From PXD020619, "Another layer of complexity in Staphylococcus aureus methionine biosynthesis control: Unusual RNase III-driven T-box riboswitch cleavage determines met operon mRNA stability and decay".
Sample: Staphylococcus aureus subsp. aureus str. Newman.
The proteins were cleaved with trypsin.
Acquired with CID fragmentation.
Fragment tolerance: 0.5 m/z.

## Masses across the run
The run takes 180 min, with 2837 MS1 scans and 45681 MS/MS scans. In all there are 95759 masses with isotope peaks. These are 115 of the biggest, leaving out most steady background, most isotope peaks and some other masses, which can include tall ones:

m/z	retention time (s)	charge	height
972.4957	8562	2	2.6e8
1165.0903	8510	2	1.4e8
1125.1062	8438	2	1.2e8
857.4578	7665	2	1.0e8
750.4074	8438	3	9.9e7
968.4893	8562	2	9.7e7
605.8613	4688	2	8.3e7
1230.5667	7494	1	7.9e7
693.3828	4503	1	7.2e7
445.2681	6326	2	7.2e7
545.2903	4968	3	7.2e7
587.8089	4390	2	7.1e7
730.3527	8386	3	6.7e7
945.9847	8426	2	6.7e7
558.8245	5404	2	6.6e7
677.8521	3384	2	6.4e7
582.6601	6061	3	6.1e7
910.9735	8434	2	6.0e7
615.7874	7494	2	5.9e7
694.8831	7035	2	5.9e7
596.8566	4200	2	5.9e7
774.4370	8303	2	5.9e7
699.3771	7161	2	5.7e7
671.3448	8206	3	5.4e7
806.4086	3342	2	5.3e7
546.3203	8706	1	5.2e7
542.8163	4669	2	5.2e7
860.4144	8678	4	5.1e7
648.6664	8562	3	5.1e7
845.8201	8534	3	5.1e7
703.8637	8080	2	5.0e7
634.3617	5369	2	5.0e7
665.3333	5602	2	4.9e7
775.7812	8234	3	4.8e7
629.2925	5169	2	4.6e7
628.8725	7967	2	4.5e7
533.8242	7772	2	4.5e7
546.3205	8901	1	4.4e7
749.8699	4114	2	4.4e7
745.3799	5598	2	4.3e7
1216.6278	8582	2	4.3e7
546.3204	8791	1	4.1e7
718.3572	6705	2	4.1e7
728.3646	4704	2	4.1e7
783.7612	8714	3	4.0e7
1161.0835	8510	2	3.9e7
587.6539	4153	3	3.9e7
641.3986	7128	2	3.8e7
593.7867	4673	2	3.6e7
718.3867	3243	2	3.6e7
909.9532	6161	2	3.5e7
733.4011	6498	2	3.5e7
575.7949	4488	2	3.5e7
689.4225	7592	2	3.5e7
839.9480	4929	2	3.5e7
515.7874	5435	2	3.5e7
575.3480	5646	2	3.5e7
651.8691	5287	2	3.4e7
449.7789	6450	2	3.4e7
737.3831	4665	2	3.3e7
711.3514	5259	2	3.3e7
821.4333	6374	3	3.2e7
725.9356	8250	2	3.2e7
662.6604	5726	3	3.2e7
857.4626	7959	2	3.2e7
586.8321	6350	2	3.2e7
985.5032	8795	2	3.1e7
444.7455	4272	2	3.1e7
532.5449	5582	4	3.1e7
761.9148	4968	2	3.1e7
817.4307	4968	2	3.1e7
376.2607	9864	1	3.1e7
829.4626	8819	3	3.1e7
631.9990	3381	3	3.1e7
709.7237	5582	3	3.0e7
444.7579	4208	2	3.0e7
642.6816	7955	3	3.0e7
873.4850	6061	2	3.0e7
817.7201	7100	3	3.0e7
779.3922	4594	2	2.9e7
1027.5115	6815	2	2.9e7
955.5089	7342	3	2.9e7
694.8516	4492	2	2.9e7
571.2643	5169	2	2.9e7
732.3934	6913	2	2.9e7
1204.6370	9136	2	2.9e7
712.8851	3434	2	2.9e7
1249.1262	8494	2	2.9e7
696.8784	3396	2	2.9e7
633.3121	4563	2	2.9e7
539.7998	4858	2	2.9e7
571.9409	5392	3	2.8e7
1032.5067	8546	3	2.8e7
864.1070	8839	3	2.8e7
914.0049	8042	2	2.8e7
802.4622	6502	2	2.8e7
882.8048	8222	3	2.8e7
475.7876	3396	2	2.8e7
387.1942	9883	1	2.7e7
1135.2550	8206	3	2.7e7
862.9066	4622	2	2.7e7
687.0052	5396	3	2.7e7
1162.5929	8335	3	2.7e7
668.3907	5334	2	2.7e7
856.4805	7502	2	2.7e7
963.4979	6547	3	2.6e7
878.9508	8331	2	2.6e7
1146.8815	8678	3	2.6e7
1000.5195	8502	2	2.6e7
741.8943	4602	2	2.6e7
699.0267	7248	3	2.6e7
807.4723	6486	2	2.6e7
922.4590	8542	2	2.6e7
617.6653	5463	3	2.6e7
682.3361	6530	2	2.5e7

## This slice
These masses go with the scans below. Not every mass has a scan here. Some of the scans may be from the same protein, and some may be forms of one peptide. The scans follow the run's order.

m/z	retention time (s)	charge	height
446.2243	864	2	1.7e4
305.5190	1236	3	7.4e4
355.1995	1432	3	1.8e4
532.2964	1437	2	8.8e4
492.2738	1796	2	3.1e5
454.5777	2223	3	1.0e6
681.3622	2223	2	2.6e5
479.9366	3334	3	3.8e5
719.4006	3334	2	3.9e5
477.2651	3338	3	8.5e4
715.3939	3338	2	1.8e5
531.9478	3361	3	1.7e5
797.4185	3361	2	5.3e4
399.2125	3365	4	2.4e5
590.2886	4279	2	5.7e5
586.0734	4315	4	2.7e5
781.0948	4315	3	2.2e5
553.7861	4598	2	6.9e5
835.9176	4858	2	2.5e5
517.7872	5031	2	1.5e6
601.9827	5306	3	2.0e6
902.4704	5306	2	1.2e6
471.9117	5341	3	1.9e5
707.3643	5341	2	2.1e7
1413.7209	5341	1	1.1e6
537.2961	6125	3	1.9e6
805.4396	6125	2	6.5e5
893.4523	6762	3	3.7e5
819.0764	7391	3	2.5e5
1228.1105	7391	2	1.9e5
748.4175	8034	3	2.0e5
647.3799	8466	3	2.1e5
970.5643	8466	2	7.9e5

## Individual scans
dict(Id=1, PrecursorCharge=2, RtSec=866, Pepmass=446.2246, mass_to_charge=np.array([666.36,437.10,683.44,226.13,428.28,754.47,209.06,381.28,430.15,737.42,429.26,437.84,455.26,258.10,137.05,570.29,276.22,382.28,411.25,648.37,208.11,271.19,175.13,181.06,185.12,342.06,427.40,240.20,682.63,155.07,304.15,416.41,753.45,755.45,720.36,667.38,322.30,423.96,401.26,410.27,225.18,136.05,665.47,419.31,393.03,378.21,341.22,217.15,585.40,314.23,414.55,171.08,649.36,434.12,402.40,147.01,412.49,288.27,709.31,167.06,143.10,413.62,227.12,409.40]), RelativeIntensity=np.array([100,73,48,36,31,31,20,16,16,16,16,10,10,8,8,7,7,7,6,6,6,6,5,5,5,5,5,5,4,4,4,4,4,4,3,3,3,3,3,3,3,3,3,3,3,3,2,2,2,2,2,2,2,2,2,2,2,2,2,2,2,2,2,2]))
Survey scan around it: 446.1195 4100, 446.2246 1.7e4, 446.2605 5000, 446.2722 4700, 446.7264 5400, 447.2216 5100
Annotated peaks:
y1-H2O	137.05
y1	155.07
a2	181.06
b2	209.06
y2	226.13
b3-H2O	304.15
b3	322.30
y3	341.22
b4-H2O	419.31
y4	455.26
y5	570.29
b6-H2O	648.37
b6	666.36
b6 M+1	667.38
y6	683.44
b7-NH3	720.36
b7	737.42
y7	754.47
y7 M+1	755.45
Call: HALDNDAK(+8) [high]
Source protein: Uncharacterized protein (NWMN_0711, A0A0H3KF44)

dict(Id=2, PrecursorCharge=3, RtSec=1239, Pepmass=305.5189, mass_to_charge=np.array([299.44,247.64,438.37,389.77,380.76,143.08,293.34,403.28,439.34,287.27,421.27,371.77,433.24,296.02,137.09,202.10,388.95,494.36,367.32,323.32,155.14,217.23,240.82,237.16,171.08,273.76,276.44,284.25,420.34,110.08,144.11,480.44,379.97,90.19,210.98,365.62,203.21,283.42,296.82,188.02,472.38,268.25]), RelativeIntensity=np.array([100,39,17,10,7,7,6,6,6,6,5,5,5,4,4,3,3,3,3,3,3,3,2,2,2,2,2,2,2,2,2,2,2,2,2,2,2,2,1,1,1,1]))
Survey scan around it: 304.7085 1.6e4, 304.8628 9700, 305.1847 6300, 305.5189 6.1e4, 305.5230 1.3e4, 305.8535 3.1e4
Annotated peaks:
H immonium	110.08
y1	155.14
y4^2	247.64
precursor-H2O^3	299.44
y6^2	389.77
b3-H2O	403.28
b3	421.27
y4	494.36
Call: K(+8)FHPLEK(+8) [medium]
Source protein: Arginine repressor (argR, A6QH66), if the peptide is right

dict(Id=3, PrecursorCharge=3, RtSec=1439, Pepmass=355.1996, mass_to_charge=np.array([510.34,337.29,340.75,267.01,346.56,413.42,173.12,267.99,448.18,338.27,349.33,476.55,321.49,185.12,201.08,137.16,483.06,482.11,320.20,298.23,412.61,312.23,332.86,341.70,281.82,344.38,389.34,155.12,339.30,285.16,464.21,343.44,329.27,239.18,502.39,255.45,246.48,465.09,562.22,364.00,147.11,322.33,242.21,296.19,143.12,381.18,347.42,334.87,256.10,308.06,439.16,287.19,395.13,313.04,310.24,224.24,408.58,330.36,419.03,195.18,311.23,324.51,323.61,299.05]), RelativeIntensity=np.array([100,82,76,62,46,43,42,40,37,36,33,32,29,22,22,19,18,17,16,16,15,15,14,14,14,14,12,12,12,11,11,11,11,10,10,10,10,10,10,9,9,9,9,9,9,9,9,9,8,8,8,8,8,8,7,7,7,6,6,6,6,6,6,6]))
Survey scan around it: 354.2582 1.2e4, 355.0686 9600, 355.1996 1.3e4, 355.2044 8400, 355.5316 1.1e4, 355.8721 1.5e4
Annotated peaks:
y1	155.12
y3^2	195.18
y2-H2O	224.24
b2	239.18
y2	242.21
b5^2	281.82
a3	310.24
y5^2 or b3-H2O	320.20
precursor-H2O^3	349.33
y6^2	364.00
y3	389.34
y7^2	413.42
y8^2	482.11
y4	502.39
b5	562.22
Call: THVSHIFSK(+8) [fairly high]
Source protein: DNA-binding response regulator (NWMN_1740, A0A0H3K994)

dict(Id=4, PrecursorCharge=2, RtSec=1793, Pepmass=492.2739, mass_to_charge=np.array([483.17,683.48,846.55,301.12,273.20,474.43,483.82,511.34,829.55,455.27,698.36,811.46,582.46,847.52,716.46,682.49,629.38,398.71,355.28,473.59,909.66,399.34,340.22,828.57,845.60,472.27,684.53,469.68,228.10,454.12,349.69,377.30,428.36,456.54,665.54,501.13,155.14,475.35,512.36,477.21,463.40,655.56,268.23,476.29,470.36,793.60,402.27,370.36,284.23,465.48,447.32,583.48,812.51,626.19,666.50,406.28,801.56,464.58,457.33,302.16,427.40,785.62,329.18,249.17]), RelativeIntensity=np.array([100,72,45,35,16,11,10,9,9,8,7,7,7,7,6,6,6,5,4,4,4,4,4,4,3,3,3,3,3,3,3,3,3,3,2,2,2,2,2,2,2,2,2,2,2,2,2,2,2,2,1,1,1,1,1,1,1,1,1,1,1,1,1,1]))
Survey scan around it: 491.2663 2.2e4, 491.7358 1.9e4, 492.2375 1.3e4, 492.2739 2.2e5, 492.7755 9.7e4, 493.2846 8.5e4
Annotated peaks:
y1	155.14
a2	273.20
b2	301.12
y3	355.28
y5	582.46
y5 M+1	583.48
b5	629.38
y6-H2O	665.54
y6	683.48
y6 M+1	684.53
b6-H2O	698.36
b6	716.46
b7-H2O	811.46
y7-H2O	828.57
b7 or y7-NH3	829.55
y7	846.55
y7 M+1	847.52
Call: HYTVQSLK(+8) [high]
Source protein: Uncharacterized protein (NWMN_0711, A0A0H3KF44)

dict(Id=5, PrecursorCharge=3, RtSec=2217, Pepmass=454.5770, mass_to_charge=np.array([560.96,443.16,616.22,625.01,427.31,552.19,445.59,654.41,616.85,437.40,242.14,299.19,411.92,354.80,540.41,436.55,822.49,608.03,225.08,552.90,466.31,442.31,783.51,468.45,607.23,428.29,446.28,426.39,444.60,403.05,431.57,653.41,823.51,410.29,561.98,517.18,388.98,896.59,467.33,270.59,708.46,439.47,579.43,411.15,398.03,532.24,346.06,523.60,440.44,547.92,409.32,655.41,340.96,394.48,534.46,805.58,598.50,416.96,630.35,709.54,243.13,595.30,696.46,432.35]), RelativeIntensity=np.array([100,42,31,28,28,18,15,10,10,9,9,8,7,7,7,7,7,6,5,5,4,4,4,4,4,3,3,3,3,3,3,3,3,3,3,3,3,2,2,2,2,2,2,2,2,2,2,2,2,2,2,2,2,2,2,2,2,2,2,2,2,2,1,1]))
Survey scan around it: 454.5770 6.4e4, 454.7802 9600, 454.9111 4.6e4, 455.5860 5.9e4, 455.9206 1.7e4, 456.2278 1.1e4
Annotated peaks:
b2	242.14
y2	299.19
b6^2	354.80
y3-NH3	410.29
b7^2	411.92
y3	427.31
y3 M+1	428.29
b4	466.31
b8^2	468.45
y4	540.41
y9-H2O^2 or y9-NH3^2	552.19
y9^2	560.96
b5	579.43
y10^2	625.01
y5	654.41
y5 M+1	655.41
b6	708.46
y6	783.51
b7	822.49
b7 M+1	823.51
y7	896.59
Call: LQSHIENLQNR(+10) [high]
Source protein: Uncharacterized protein (NWMN_1730, A0A0H3K972)

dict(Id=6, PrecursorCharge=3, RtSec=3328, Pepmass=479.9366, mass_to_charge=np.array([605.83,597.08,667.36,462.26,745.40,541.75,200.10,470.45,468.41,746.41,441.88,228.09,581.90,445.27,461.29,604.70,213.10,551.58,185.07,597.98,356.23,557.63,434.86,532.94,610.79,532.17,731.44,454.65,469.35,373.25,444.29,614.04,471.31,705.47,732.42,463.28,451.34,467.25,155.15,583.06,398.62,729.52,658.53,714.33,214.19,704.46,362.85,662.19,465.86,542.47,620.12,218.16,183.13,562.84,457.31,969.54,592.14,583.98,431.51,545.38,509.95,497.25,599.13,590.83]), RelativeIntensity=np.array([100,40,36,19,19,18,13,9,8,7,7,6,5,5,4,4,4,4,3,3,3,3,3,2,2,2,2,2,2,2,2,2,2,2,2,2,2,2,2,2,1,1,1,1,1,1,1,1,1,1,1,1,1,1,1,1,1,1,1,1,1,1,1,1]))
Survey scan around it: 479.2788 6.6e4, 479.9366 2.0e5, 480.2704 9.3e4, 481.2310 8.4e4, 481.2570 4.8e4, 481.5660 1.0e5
Annotated peaks:
a2	200.10
b2	228.09
b3	356.23
y7^2	434.86
y9-H2O^2	532.94
y9^2	541.75
y10-H2O^2	597.08
y10^2	605.83
Call: NIQITYTHAQLK(+8) [high]
Source protein: DUF1806 family protein (NWMN_0531, A0A0H3K6H0)

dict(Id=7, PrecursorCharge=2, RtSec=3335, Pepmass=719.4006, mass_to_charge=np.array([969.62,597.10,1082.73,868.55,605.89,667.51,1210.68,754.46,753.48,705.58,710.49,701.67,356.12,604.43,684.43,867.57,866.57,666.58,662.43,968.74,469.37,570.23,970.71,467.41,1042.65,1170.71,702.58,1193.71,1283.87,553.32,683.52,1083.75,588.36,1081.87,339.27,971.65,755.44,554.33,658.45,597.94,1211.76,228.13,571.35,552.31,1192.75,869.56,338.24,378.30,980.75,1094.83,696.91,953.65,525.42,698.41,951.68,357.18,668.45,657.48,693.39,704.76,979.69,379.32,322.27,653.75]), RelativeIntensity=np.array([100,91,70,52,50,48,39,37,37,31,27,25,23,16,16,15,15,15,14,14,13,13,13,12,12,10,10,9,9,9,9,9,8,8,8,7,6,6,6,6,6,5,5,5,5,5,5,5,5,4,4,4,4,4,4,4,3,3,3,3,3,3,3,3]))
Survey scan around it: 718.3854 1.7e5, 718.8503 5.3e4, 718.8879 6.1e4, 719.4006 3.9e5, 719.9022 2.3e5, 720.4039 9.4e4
Annotated peaks:
b2	228.13
b3-H2O	338.24
b3-NH3	339.27
y3-H2O	378.30
y4	467.41
b4	469.37
b5-H2O	552.31
b5-NH3	553.32
y10-H2O^2	597.10
y5	604.43
y10^2	605.89
y11^2	662.43
y6	705.58
precursor-H2O^2	710.49
y7	868.55
y7 M+1	869.56
y8-H2O	951.68
b8-H2O	953.65
y8	969.62
y8 M+1	970.71
b9	1042.65
y9	1082.73
y9 M+1	1083.75
b10	1170.71
y10-H2O	1192.75
y10-NH3	1193.71
y10	1210.68
y10 M+1	1211.76
b11	1283.87
Call: NIQITYTHAQLK(+8) [high]
Source protein: DUF1806 family protein (NWMN_0531, A0A0H3K6H0)

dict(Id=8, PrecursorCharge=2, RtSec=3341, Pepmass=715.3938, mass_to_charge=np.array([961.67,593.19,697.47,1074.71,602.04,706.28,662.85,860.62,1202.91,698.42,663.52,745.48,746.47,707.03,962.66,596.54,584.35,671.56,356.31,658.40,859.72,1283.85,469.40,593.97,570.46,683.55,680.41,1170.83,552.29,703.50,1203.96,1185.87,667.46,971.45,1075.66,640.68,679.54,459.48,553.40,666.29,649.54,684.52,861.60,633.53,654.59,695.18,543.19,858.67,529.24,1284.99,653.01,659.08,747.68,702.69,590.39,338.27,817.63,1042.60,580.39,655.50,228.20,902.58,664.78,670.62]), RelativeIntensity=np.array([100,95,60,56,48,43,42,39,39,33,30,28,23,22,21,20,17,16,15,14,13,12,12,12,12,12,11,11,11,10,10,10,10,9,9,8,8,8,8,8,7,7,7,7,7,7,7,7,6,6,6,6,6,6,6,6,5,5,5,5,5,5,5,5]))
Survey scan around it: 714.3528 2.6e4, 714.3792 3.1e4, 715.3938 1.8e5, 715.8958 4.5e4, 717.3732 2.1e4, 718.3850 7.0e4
Relative to scan 7, this peptide measures about 8.01 Da lighter. Shared peaks include scan 7's b2, b4, b9, b10 and b11. Moved by the same mass: scan 7's y4 to 459.48, y5 to 596.54, y6 to 697.47, y7 to 860.62, y8 to 961.67.
Annotated peaks:
b2	228.20
b3-H2O	338.27
b3	356.31
y4	459.48
b4	469.40
b5	570.46
y10-H2O^2	593.19
y5	596.54
y10^2	602.04
y11-H2O^2	649.54
y11^2	658.40
y6-H2O	679.54
y6-NH3	680.41
y6	697.47
y6 M+1	698.42
precursor-H2O^2	706.28
b7-NH3	817.63
y7	860.62
y7 M+1	861.60
y8	961.67
y8 M+1	962.66
b9	1042.60
y9	1074.71
y9 M+1	1075.66
b10	1170.83
y10	1202.91
y10 M+1	1203.96
b11	1283.85
b11 M+1	1284.99
Call: NIQITYTHAQLK [high]
Source protein: DUF1806 family protein (NWMN_0531, A0A0H3K6H0)

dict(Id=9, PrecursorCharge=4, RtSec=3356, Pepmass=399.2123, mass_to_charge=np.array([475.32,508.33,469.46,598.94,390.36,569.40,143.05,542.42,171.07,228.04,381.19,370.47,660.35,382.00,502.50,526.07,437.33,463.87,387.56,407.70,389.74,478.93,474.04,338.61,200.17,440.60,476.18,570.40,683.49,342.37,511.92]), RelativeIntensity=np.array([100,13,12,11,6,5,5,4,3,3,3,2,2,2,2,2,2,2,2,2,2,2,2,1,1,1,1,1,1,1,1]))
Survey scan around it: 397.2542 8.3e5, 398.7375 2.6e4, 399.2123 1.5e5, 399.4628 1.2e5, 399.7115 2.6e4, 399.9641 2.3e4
Annotated peaks:
b2	171.07
b4-NH3	381.19
y10^3	437.33
y11-H2O^3	469.46
y11^3	475.32
y12^3	508.33
y8^2	542.42
y9^2	598.94
Call: AVNLIHFQHSYEK(+8) [high]
Source protein: Fibrinogen-binding protein (NWMN_1066, A0A0H3KCA1)

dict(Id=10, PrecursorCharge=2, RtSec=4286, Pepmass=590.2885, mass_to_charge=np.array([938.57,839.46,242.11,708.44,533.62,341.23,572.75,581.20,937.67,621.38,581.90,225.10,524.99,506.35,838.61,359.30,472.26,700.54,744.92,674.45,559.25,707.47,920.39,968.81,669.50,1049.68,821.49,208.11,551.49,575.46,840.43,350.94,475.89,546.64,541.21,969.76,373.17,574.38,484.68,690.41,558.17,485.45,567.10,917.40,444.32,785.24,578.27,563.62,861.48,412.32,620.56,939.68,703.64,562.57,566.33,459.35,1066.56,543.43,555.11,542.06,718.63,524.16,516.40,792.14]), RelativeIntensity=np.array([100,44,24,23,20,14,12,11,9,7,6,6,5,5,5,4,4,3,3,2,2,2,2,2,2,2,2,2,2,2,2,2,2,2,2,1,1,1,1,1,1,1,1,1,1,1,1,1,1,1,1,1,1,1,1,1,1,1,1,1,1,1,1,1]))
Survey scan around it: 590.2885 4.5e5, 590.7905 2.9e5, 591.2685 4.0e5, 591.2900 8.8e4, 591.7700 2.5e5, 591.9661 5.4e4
Annotated peaks:
b2-NH3	225.10
b2	242.11
b3 or y3-H2O	341.23
y3	359.30
b4	472.26
y4	506.35
y9-H2O^2	524.99
y9^2	533.62
b5	559.25
precursor-H2O^2	581.20
y5	621.38
b6	674.45
y6	708.44
y7	839.46
y7 M+1	840.43
y8-H2O	920.39
y8	938.57
y8 M+1	939.68
Call: IQVMSDFSSR(+10) [high]
Source protein: Uncharacterized protein (NWMN_0711, A0A0H3KF44)

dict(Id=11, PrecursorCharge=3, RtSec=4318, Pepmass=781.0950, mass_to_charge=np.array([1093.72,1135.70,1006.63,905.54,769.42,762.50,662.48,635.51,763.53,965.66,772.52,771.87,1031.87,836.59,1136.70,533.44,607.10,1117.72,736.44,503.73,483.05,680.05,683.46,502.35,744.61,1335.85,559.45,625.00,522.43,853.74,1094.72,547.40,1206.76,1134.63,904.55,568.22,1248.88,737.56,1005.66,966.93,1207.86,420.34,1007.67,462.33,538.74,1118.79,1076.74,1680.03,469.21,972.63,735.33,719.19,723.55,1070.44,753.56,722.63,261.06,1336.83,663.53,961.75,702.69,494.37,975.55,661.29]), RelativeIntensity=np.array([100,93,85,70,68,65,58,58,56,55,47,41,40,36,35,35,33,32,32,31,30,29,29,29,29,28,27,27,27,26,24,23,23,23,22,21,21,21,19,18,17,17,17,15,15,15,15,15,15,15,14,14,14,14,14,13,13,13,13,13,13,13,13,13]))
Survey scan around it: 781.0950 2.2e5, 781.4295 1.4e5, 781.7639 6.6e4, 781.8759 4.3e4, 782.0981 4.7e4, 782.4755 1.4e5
Annotated peaks:
y3	420.34
b4	522.43
y4	533.44
b9^2	547.40
y9-H2O^2	559.45
y9^2	568.22
y10^2	625.00
b5	635.51
y5	662.48
y5 M+1	663.53
y11-H2O^2	680.05
b12^2	719.19
b6	722.63
y12-H2O^2	744.61
y12^2	753.56
b7	836.59
y7	905.54
b16^2	961.75
b8	965.66
y16^2	966.93
y8	1006.63
y8 M+1	1007.67
y17^2	1031.87
b9	1093.72
b9 M+1	1094.72
y9	1135.70
y9 M+1	1136.70
b10	1206.76
b10 M+1	1207.86
y10	1248.88
b11	1335.85
b11 M+1	1336.83
b14	1680.03
Call: IR(+10)EIISNEQIETQDELVK(+8)R(+10) [high]
Source protein: Arginine repressor (argR, A6QH66)

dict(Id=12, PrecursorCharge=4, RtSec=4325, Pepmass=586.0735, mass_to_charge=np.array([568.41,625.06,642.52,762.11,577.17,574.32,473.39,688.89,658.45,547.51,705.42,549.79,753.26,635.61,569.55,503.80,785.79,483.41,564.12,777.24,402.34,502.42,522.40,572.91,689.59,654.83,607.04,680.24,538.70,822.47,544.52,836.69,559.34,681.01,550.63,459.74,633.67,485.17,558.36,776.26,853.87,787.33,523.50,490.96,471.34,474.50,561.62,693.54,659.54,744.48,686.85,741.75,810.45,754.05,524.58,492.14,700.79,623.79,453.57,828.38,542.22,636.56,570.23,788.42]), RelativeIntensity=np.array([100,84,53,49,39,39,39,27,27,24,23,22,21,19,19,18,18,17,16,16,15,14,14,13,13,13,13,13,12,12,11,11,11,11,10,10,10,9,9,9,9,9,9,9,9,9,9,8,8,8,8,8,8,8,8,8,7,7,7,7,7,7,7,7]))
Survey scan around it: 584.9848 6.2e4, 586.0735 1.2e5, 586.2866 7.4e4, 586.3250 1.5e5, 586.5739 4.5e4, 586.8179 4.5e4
The same neutral mass as scan 11, in a different charge state and at about the same time. The peaks in common include scan 11's b4, b9^2, y9^2 and y10^2.
Annotated peaks:
b4	522.40
b9^2	547.51
y9^2	568.41
y10^2	625.06
y11^2	688.89
y13^2	810.45
Call: IR(+10)EIISNEQIETQDELVK(+8)R(+10) [high]
Source protein: Arginine repressor (argR, A6QH66)

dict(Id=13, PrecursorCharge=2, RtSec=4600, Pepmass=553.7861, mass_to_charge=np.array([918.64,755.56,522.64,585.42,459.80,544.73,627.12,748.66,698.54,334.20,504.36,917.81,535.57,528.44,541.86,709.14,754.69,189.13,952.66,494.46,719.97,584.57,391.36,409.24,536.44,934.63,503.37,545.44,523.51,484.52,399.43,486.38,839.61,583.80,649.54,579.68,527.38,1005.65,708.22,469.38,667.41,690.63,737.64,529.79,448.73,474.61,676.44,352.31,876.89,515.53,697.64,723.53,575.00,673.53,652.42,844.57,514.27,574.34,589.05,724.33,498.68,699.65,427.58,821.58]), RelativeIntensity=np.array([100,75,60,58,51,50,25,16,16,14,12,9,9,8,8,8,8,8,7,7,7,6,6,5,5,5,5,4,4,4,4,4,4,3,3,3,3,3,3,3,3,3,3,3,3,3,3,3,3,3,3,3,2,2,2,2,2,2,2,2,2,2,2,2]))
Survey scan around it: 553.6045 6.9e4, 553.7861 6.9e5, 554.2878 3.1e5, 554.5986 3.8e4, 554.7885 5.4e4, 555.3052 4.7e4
Annotated peaks:
b2	189.13
b3-H2O	334.20
b3	352.31
b4-H2O	391.36
y3	399.43
b4	409.24
y8^2	459.80
y9^2	503.37
b5-H2O	504.36
y4	528.44
precursor-H2O^2	544.73
y5	585.42
y6	698.54
y6 M+1	699.65
y7-H2O	737.64
y7	755.56
b8	839.61
y8	918.64
b9-H2O	934.63
b9	952.66
y9	1005.65
Call: TSYGLGEMIK(+8) [high]
Source protein: Uncharacterized protein (NWMN_0711, A0A0H3KF44)

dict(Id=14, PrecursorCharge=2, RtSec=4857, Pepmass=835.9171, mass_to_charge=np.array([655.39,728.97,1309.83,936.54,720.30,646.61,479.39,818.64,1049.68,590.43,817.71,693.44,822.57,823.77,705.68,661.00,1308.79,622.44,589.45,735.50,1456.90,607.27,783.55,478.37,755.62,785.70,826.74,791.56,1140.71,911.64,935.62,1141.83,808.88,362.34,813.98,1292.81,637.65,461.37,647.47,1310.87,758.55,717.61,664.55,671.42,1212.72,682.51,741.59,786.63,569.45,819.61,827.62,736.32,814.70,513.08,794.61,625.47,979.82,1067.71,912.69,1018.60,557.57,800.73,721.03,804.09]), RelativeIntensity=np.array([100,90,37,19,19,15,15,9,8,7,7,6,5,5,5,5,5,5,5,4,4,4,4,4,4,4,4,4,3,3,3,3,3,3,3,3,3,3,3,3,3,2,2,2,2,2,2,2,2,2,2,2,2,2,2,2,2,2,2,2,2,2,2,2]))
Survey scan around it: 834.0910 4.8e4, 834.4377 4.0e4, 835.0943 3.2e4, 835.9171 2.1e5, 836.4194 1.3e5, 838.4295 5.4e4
Annotated peaks:
b3	362.34
y11-H2O^2	646.61
y11^2	655.39
y6	693.44
b6-H2O	717.61
y12-H2O^2	720.30
y12^2	728.97
b6	735.50
b6 M+1	736.32
y13^2	785.70
y7	822.57
y8	936.54
y10	1212.72
y11-NH3	1292.81
y11	1309.83
y11 M+1	1310.87
y12	1456.90
Call: TLFPYINEASENHK(+8) [high]
Source protein: GTPase Der (der, A6QH24)

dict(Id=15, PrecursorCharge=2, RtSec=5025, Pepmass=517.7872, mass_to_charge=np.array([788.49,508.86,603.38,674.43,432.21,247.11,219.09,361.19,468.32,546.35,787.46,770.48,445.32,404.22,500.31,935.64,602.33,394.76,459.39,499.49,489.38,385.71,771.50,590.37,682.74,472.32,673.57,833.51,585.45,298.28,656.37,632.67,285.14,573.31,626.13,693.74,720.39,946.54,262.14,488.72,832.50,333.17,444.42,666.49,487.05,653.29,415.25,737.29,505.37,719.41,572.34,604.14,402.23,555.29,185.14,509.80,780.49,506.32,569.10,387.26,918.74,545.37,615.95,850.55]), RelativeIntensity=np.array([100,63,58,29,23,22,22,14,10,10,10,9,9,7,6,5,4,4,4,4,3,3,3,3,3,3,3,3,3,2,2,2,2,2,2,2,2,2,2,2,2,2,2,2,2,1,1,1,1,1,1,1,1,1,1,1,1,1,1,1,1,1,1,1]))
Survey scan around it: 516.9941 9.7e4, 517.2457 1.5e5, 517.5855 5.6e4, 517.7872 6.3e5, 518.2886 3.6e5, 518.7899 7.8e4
Annotated peaks:
a2	219.09
b2	247.11
y2	298.28
b3	361.19
y7-H2O^2	385.71
y7^2	394.76
a4	404.22
b4	432.21
y3	445.32
y8^2	468.32
b5-NH3	472.32
b5	489.38
precursor-H2O^2	508.86
y4	546.35
b6-NH3	573.31
y5-H2O	585.45
b6	590.37
y5	603.38
y6-H2O	656.37
y6	674.43
y7-H2O	770.48
y7	788.49
b8-NH3	833.51
y8	935.64
Call: VFNAGTFLR(+10) [high]
Source protein: DUF1806 family protein (NWMN_0531, A0A0H3K6H0)

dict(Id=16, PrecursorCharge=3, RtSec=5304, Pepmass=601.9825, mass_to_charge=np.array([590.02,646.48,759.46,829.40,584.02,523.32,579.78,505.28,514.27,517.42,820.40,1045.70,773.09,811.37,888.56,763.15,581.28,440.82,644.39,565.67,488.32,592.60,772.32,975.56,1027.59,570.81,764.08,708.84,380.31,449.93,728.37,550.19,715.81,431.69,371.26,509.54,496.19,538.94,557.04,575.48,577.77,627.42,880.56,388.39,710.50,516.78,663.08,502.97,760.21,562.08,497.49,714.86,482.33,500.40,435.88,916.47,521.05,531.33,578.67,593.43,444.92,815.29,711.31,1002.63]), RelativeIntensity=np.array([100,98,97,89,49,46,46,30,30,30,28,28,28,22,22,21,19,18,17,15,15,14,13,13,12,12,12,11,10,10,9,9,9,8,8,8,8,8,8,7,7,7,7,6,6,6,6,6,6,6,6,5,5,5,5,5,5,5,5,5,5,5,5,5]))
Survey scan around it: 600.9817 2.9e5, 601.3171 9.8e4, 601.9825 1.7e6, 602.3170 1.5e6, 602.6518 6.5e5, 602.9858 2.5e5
Annotated peaks:
a3 or y3-NH3	371.26
y6^2	380.31
y3	388.39
y7^2	444.92
b8-H2O^2	449.93
y8^2	488.32
y4-NH3	500.40
b4	514.27
y4	517.42
b9^2	523.32
y9^2	538.94
b10^2	579.78
b5	627.42
b11^2	644.39
y5	646.48
b12^2	708.84
b6-H2O	710.50
b6	728.37
y6	759.46
b14^2 or b7	829.40
y7	888.56
b8	916.47
y8	975.56
b9-H2O	1027.59
b9	1045.70
Call: EIRDLTTSEIEEQIK [high]
Source protein: Large ribosomal subunit protein uL29 (rpmC, P66172)

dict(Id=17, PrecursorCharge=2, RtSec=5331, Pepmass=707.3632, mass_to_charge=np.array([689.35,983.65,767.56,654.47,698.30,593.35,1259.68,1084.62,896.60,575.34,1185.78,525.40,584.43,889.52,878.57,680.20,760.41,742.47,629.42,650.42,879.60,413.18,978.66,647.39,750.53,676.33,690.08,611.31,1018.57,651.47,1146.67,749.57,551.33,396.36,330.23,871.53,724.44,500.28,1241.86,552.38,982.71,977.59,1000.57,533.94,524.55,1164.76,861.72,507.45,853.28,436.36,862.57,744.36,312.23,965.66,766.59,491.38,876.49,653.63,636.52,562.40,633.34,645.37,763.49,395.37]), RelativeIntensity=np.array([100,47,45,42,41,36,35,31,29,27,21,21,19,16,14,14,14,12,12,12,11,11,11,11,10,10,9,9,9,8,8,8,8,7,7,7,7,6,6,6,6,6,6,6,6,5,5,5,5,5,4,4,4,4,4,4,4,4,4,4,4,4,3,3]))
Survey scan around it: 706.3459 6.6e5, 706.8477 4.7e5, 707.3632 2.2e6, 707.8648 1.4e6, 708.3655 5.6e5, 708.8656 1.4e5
Annotated peaks:
b3-H2O	312.23
b3	330.23
y3	396.36
b4-H2O	413.18
b5-H2O	500.28
y4-H2O	507.45
y4	525.40
y10-H2O^2	584.43
y10^2	593.35
b6-H2O	629.42
y5-H2O	636.52
b6	647.39
y5	654.47
precursor-H2O^2	698.30
b7-H2O	742.47
y6-H2O	749.57
y6-NH3	750.53
b7	760.41
y6	767.56
b8-H2O	871.53
y7-H2O	878.57
b8	889.52
y7	896.60
y8-H2O	965.66
y8	983.65
b9-H2O	1000.57
b9	1018.57
y9	1084.62
b10	1146.67
y10	1185.78
b11	1259.68
Call: DLTTSEIEEQIK(+8) [high]
Source protein: Large ribosomal subunit protein uL29 (rpmC, P66172)

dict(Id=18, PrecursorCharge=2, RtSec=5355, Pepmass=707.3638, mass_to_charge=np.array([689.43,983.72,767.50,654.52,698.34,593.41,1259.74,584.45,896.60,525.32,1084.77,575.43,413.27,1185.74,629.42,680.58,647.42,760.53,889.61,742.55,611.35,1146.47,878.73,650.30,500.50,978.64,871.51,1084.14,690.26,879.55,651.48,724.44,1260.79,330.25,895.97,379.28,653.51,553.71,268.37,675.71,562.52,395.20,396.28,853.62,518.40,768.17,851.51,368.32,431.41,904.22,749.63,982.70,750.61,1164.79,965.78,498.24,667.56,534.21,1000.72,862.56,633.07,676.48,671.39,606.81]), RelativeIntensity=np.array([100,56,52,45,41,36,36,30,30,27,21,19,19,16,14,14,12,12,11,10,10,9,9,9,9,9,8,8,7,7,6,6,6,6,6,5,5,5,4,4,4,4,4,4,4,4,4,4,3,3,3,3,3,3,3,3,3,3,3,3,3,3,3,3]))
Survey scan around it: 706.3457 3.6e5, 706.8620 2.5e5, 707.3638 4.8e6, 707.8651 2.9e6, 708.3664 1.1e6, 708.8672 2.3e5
Same precursor as scan 17 and at about the same time. The peaks in common include that scan's y4, y5, y6, y7, y8, y9, y10 and y10^2.
Annotated peaks:
y2	268.37
b3	330.25
y3-NH3	379.28
b4-H2O	413.27
b4	431.41
b5-H2O	500.50
b5	518.40
y4	525.32
y10-H2O^2	584.45
y10^2	593.41
b6-H2O	629.42
b6	647.42
y11^2	650.30
y5	654.52
precursor-H2O^2	698.34
b7-H2O	742.55
y6-H2O	749.63
b7	760.53
y6	767.50
b8-H2O	871.51
b8	889.61
y7	896.60
y8	983.72
y9	1084.77
y10	1185.74
b11	1259.74
b11 M+1	1260.79
Call: DLTTSEIEEQIK(+8) [high]
Source protein: Large ribosomal subunit protein uL29 (rpmC, P66172)

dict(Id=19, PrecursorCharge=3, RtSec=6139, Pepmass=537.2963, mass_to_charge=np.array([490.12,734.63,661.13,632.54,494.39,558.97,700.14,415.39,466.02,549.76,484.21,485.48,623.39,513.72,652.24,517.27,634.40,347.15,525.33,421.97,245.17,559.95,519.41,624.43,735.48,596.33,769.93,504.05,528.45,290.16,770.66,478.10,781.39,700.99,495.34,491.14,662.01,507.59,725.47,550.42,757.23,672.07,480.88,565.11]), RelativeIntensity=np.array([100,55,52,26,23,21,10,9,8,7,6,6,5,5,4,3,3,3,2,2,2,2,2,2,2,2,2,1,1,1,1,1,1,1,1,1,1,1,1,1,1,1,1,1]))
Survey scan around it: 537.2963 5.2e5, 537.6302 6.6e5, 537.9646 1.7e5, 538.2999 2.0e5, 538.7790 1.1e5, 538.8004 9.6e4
Annotated peaks:
b4	347.15
y7^2	415.39
y8^2	466.02
y9-H2O^2	485.48
y13^3	490.12
b5 or y9^2	494.39
y10^2	558.97
b6	623.39
b6 M+1	624.43
y11^2	632.54
y12^2	661.13
y13^2	734.63
Call: AAFGFEGTPIHIIAR(+10) [high]
Source protein: GTPase Der (der, A6QH24)

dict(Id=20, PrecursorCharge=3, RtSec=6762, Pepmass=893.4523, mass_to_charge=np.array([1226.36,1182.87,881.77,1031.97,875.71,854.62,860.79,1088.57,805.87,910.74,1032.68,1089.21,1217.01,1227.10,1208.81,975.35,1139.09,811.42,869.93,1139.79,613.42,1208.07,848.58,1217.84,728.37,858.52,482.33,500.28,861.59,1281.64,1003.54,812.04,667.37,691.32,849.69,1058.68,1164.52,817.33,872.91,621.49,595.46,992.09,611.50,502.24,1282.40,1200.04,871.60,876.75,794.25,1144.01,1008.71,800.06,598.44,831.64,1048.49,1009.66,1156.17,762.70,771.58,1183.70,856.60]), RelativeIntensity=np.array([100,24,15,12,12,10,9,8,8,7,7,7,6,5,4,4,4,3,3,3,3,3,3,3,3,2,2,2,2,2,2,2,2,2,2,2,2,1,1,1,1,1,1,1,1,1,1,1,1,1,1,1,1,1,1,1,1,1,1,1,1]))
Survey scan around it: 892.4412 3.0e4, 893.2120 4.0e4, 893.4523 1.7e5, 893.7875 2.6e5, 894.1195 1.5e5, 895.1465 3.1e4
Annotated peaks:
y15^2	811.42
y24-H2O^3	854.62
y16^2 or y24^3	860.79
y17^2	910.74
y19^2	1031.97
y20^2	1088.57
y21^2	1139.09
y22^2	1182.87
y23^2	1226.36
Call: VQSSTLNEVVTDAISMNPTPTDK(+8)GR(+10) [high]
Source protein: GTPase Der (der, A6QH24)

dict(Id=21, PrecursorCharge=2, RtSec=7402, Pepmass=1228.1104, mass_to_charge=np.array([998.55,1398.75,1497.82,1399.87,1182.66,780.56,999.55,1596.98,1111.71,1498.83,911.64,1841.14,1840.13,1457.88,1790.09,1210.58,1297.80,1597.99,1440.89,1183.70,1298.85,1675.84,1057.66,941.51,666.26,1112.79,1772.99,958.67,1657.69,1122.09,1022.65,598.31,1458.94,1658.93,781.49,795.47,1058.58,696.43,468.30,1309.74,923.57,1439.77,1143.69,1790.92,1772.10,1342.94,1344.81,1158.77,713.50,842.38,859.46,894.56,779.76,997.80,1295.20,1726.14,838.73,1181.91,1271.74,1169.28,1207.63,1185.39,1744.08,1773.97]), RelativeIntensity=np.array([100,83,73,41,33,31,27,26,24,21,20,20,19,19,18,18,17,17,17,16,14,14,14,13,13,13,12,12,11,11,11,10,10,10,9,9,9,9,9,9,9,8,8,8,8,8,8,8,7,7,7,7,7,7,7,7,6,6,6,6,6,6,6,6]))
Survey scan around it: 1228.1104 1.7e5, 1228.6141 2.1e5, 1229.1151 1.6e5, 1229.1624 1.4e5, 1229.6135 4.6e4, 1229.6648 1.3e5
Annotated peaks:
y4	468.30
b6-H2O	598.31
y6	666.26
b7-NH3	713.50
y7	780.56
y7 M+1	781.49
b8-NH3	842.38
b8	859.46
y8-NH3	894.56
y8	911.64
b9-NH3	941.51
b9	958.67
y9	998.55
y9 M+1	999.55
b10	1057.66
b10 M+1	1058.58
y10	1111.71
y10 M+1	1112.79
b11	1158.77
y11	1182.66
y11 M+1	1183.70
y12	1297.80
y12 M+1	1298.85
b13	1344.81
y13	1398.75
y13 M+1	1399.87
b14-H2O	1439.77
b14-NH3	1440.89
b14	1457.88
b14 M+1	1458.94
y14	1497.82
y14 M+1	1498.83
y15	1596.98
y15 M+1	1597.99
b16	1675.84
y16	1726.14
b17-H2O	1772.10
b17-NH3	1772.99
b17-NH3 M+1	1773.97
b17	1790.09
b17 M+1	1790.92
y17	1840.13
y17 M+1	1841.14
Call: VQSSTLNEVVTDAISMNPTPTDK(+8) [high]
Source protein: GTPase Der (der, A6QH24)

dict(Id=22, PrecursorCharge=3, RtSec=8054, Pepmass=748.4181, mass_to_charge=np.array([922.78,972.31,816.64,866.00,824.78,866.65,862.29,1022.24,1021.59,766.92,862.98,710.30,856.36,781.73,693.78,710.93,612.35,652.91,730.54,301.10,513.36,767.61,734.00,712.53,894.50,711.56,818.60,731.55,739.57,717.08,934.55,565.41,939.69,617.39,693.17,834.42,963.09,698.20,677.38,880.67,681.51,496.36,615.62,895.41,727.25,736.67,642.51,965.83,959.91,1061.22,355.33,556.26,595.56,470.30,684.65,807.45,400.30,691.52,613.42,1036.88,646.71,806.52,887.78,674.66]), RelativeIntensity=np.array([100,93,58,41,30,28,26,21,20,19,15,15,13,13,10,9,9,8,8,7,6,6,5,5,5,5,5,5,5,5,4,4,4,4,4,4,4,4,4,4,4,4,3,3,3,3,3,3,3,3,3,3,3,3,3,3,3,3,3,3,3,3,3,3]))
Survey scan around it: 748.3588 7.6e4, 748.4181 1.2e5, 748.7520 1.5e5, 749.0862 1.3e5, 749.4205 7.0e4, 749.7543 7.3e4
Annotated peaks:
b3	301.10
b4	400.30
b5-NH3	496.36
b5	513.36
b6	612.35
b6 M+1	613.42
y10^2	617.39
y11^2	652.91
y12^2 or b14-H2O^2	710.30
b7	711.56
y13^2 or b15-H2O^2	766.92
y14^2	816.64
b8	824.78
y15^2	866.00
y16^2	922.78
b9	939.69
y17^2	972.31
Call: SNVVLVVIDAEQGIIEQDK(+8)R(+10) [high]
Source protein: GTPase Der (der, A6QH24)

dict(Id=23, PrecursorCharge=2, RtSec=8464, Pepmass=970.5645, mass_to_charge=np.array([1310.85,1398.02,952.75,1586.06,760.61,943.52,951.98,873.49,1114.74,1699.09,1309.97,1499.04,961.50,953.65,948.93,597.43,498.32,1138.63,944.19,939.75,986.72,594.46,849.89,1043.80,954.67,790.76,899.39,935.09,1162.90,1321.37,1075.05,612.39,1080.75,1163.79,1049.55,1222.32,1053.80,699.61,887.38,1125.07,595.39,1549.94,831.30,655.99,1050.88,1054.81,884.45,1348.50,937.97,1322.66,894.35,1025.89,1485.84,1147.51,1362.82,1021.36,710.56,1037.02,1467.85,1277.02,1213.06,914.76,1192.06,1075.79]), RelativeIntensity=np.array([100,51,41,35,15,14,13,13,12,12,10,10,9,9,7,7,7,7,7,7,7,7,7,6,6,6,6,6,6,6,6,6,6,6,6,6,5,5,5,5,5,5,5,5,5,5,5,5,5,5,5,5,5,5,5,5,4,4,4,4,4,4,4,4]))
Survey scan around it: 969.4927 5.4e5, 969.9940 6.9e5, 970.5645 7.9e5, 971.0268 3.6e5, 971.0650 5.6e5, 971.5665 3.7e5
Annotated peaks:
y4	498.32
y5	597.43
b6-H2O	612.39
y11^2	655.99
b7-NH3	710.56
y6	760.61
y7	873.49
precursor-H2O^2	961.50
y8	986.72
y9	1114.74
b11-H2O	1162.90
y11	1310.85
y12	1398.02
y13	1499.04
y14	1586.06
y15	1699.09
Call: QIISTSPVQIIYVLTEK(+8) [high]
Source protein: HTH hxlR-type domain-containing protein (NWMN_2027, A0A0H3K9R2)

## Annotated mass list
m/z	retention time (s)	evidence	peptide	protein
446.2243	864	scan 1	HALDNDAK(+8)	Uncharacterized protein (A0A0H3KF44)
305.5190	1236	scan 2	K(+8)FHPLEK(+8) (uncertain)	argR, if the peptide is right
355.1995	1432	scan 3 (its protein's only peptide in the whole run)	THVSHIFSK(+8)	DNA-binding response regulator (A0A0H3K994) (rests on one peptide)
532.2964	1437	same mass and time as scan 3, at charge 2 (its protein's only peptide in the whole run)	THVSHIFSK(+8)	DNA-binding response regulator (A0A0H3K994) (rests on one peptide)
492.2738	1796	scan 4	HYTVQSLK(+8)	Uncharacterized protein (A0A0H3KF44)
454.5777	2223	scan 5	LQSHIENLQNR(+10)	Uncharacterized protein (A0A0H3K972)
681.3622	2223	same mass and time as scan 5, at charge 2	LQSHIENLQNR(+10)	Uncharacterized protein (A0A0H3K972)
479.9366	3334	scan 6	NIQITYTHAQLK(+8)	DUF1806 family protein (A0A0H3K6H0)
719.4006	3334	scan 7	NIQITYTHAQLK(+8)	DUF1806 family protein (A0A0H3K6H0)
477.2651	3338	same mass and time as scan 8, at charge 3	NIQITYTHAQLK	DUF1806 family protein (A0A0H3K6H0)
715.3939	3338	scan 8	NIQITYTHAQLK	DUF1806 family protein (A0A0H3K6H0)
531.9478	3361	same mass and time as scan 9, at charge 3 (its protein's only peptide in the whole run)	AVNLIHFQHSYEK(+8)	Fibrinogen-binding protein (A0A0H3KCA1) (rests on one peptide)
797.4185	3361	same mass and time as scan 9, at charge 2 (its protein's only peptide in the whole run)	AVNLIHFQHSYEK(+8)	Fibrinogen-binding protein (A0A0H3KCA1) (rests on one peptide)
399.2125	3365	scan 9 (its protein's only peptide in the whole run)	AVNLIHFQHSYEK(+8)	Fibrinogen-binding protein (A0A0H3KCA1) (rests on one peptide)
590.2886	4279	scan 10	IQVMSDFSSR(+10)	Uncharacterized protein (A0A0H3KF44)
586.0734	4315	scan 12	IR(+10)EIISNEQIETQDELVK(+8)R(+10)	argR
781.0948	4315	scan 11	IR(+10)EIISNEQIETQDELVK(+8)R(+10)	argR
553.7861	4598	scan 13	TSYGLGEMIK(+8)	Uncharacterized protein (A0A0H3KF44)
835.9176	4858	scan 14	TLFPYINEASENHK(+8)	der
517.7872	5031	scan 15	VFNAGTFLR(+10)	DUF1806 family protein (A0A0H3K6H0)
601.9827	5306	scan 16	EIRDLTTSEIEEQIK	rpmC
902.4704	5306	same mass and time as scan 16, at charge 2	EIRDLTTSEIEEQIK	rpmC
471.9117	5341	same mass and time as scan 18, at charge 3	DLTTSEIEEQIK(+8)	rpmC
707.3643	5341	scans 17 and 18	DLTTSEIEEQIK(+8)	rpmC
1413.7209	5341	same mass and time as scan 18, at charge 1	DLTTSEIEEQIK(+8)	rpmC
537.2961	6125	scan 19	AAFGFEGTPIHIIAR(+10)	der
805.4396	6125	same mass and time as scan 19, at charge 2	AAFGFEGTPIHIIAR(+10)	der
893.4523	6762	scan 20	VQSSTLNEVVTDAISMNPTPTDK(+8)GR(+10)	der
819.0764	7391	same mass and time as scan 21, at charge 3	VQSSTLNEVVTDAISMNPTPTDK(+8)	der
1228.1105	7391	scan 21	VQSSTLNEVVTDAISMNPTPTDK(+8)	der
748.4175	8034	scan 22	SNVVLVVIDAEQGIIEQDK(+8)R(+10)	der
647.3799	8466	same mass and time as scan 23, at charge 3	QIISTSPVQIIYVLTEK(+8)	HTH hxlR-type domain-containing protein (A0A0H3K9R2)
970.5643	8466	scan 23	QIISTSPVQIIYVLTEK(+8)	HTH hxlR-type domain-containing protein (A0A0H3K9R2)

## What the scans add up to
- Scans 1, 4, 10 and 13: 4 peptides of Uncharacterized protein (NWMN_0711, A0A0H3KF44). These scans cover residues 103-120, 183-192 and 357-364 of its 374 residues.
- Scans 6, 7, 8 and 15: 2 peptides of DUF1806 family protein (NWMN_0531, A0A0H3K6H0). These scans cover residues 43-63 of its 122 residues.
- Scans 14, 19, 20, 21 and 22: 5 peptides of GTPase Der (der, A6QH24). These scans cover residues 258-277, 338-351, 354-378 and 419-433 of its 436 residues.
- Scans 16, 17 and 18: 2 peptides of Large ribosomal subunit protein uL29 (rpmC, P66172). These scans cover residues 5-19 of its 69 residues.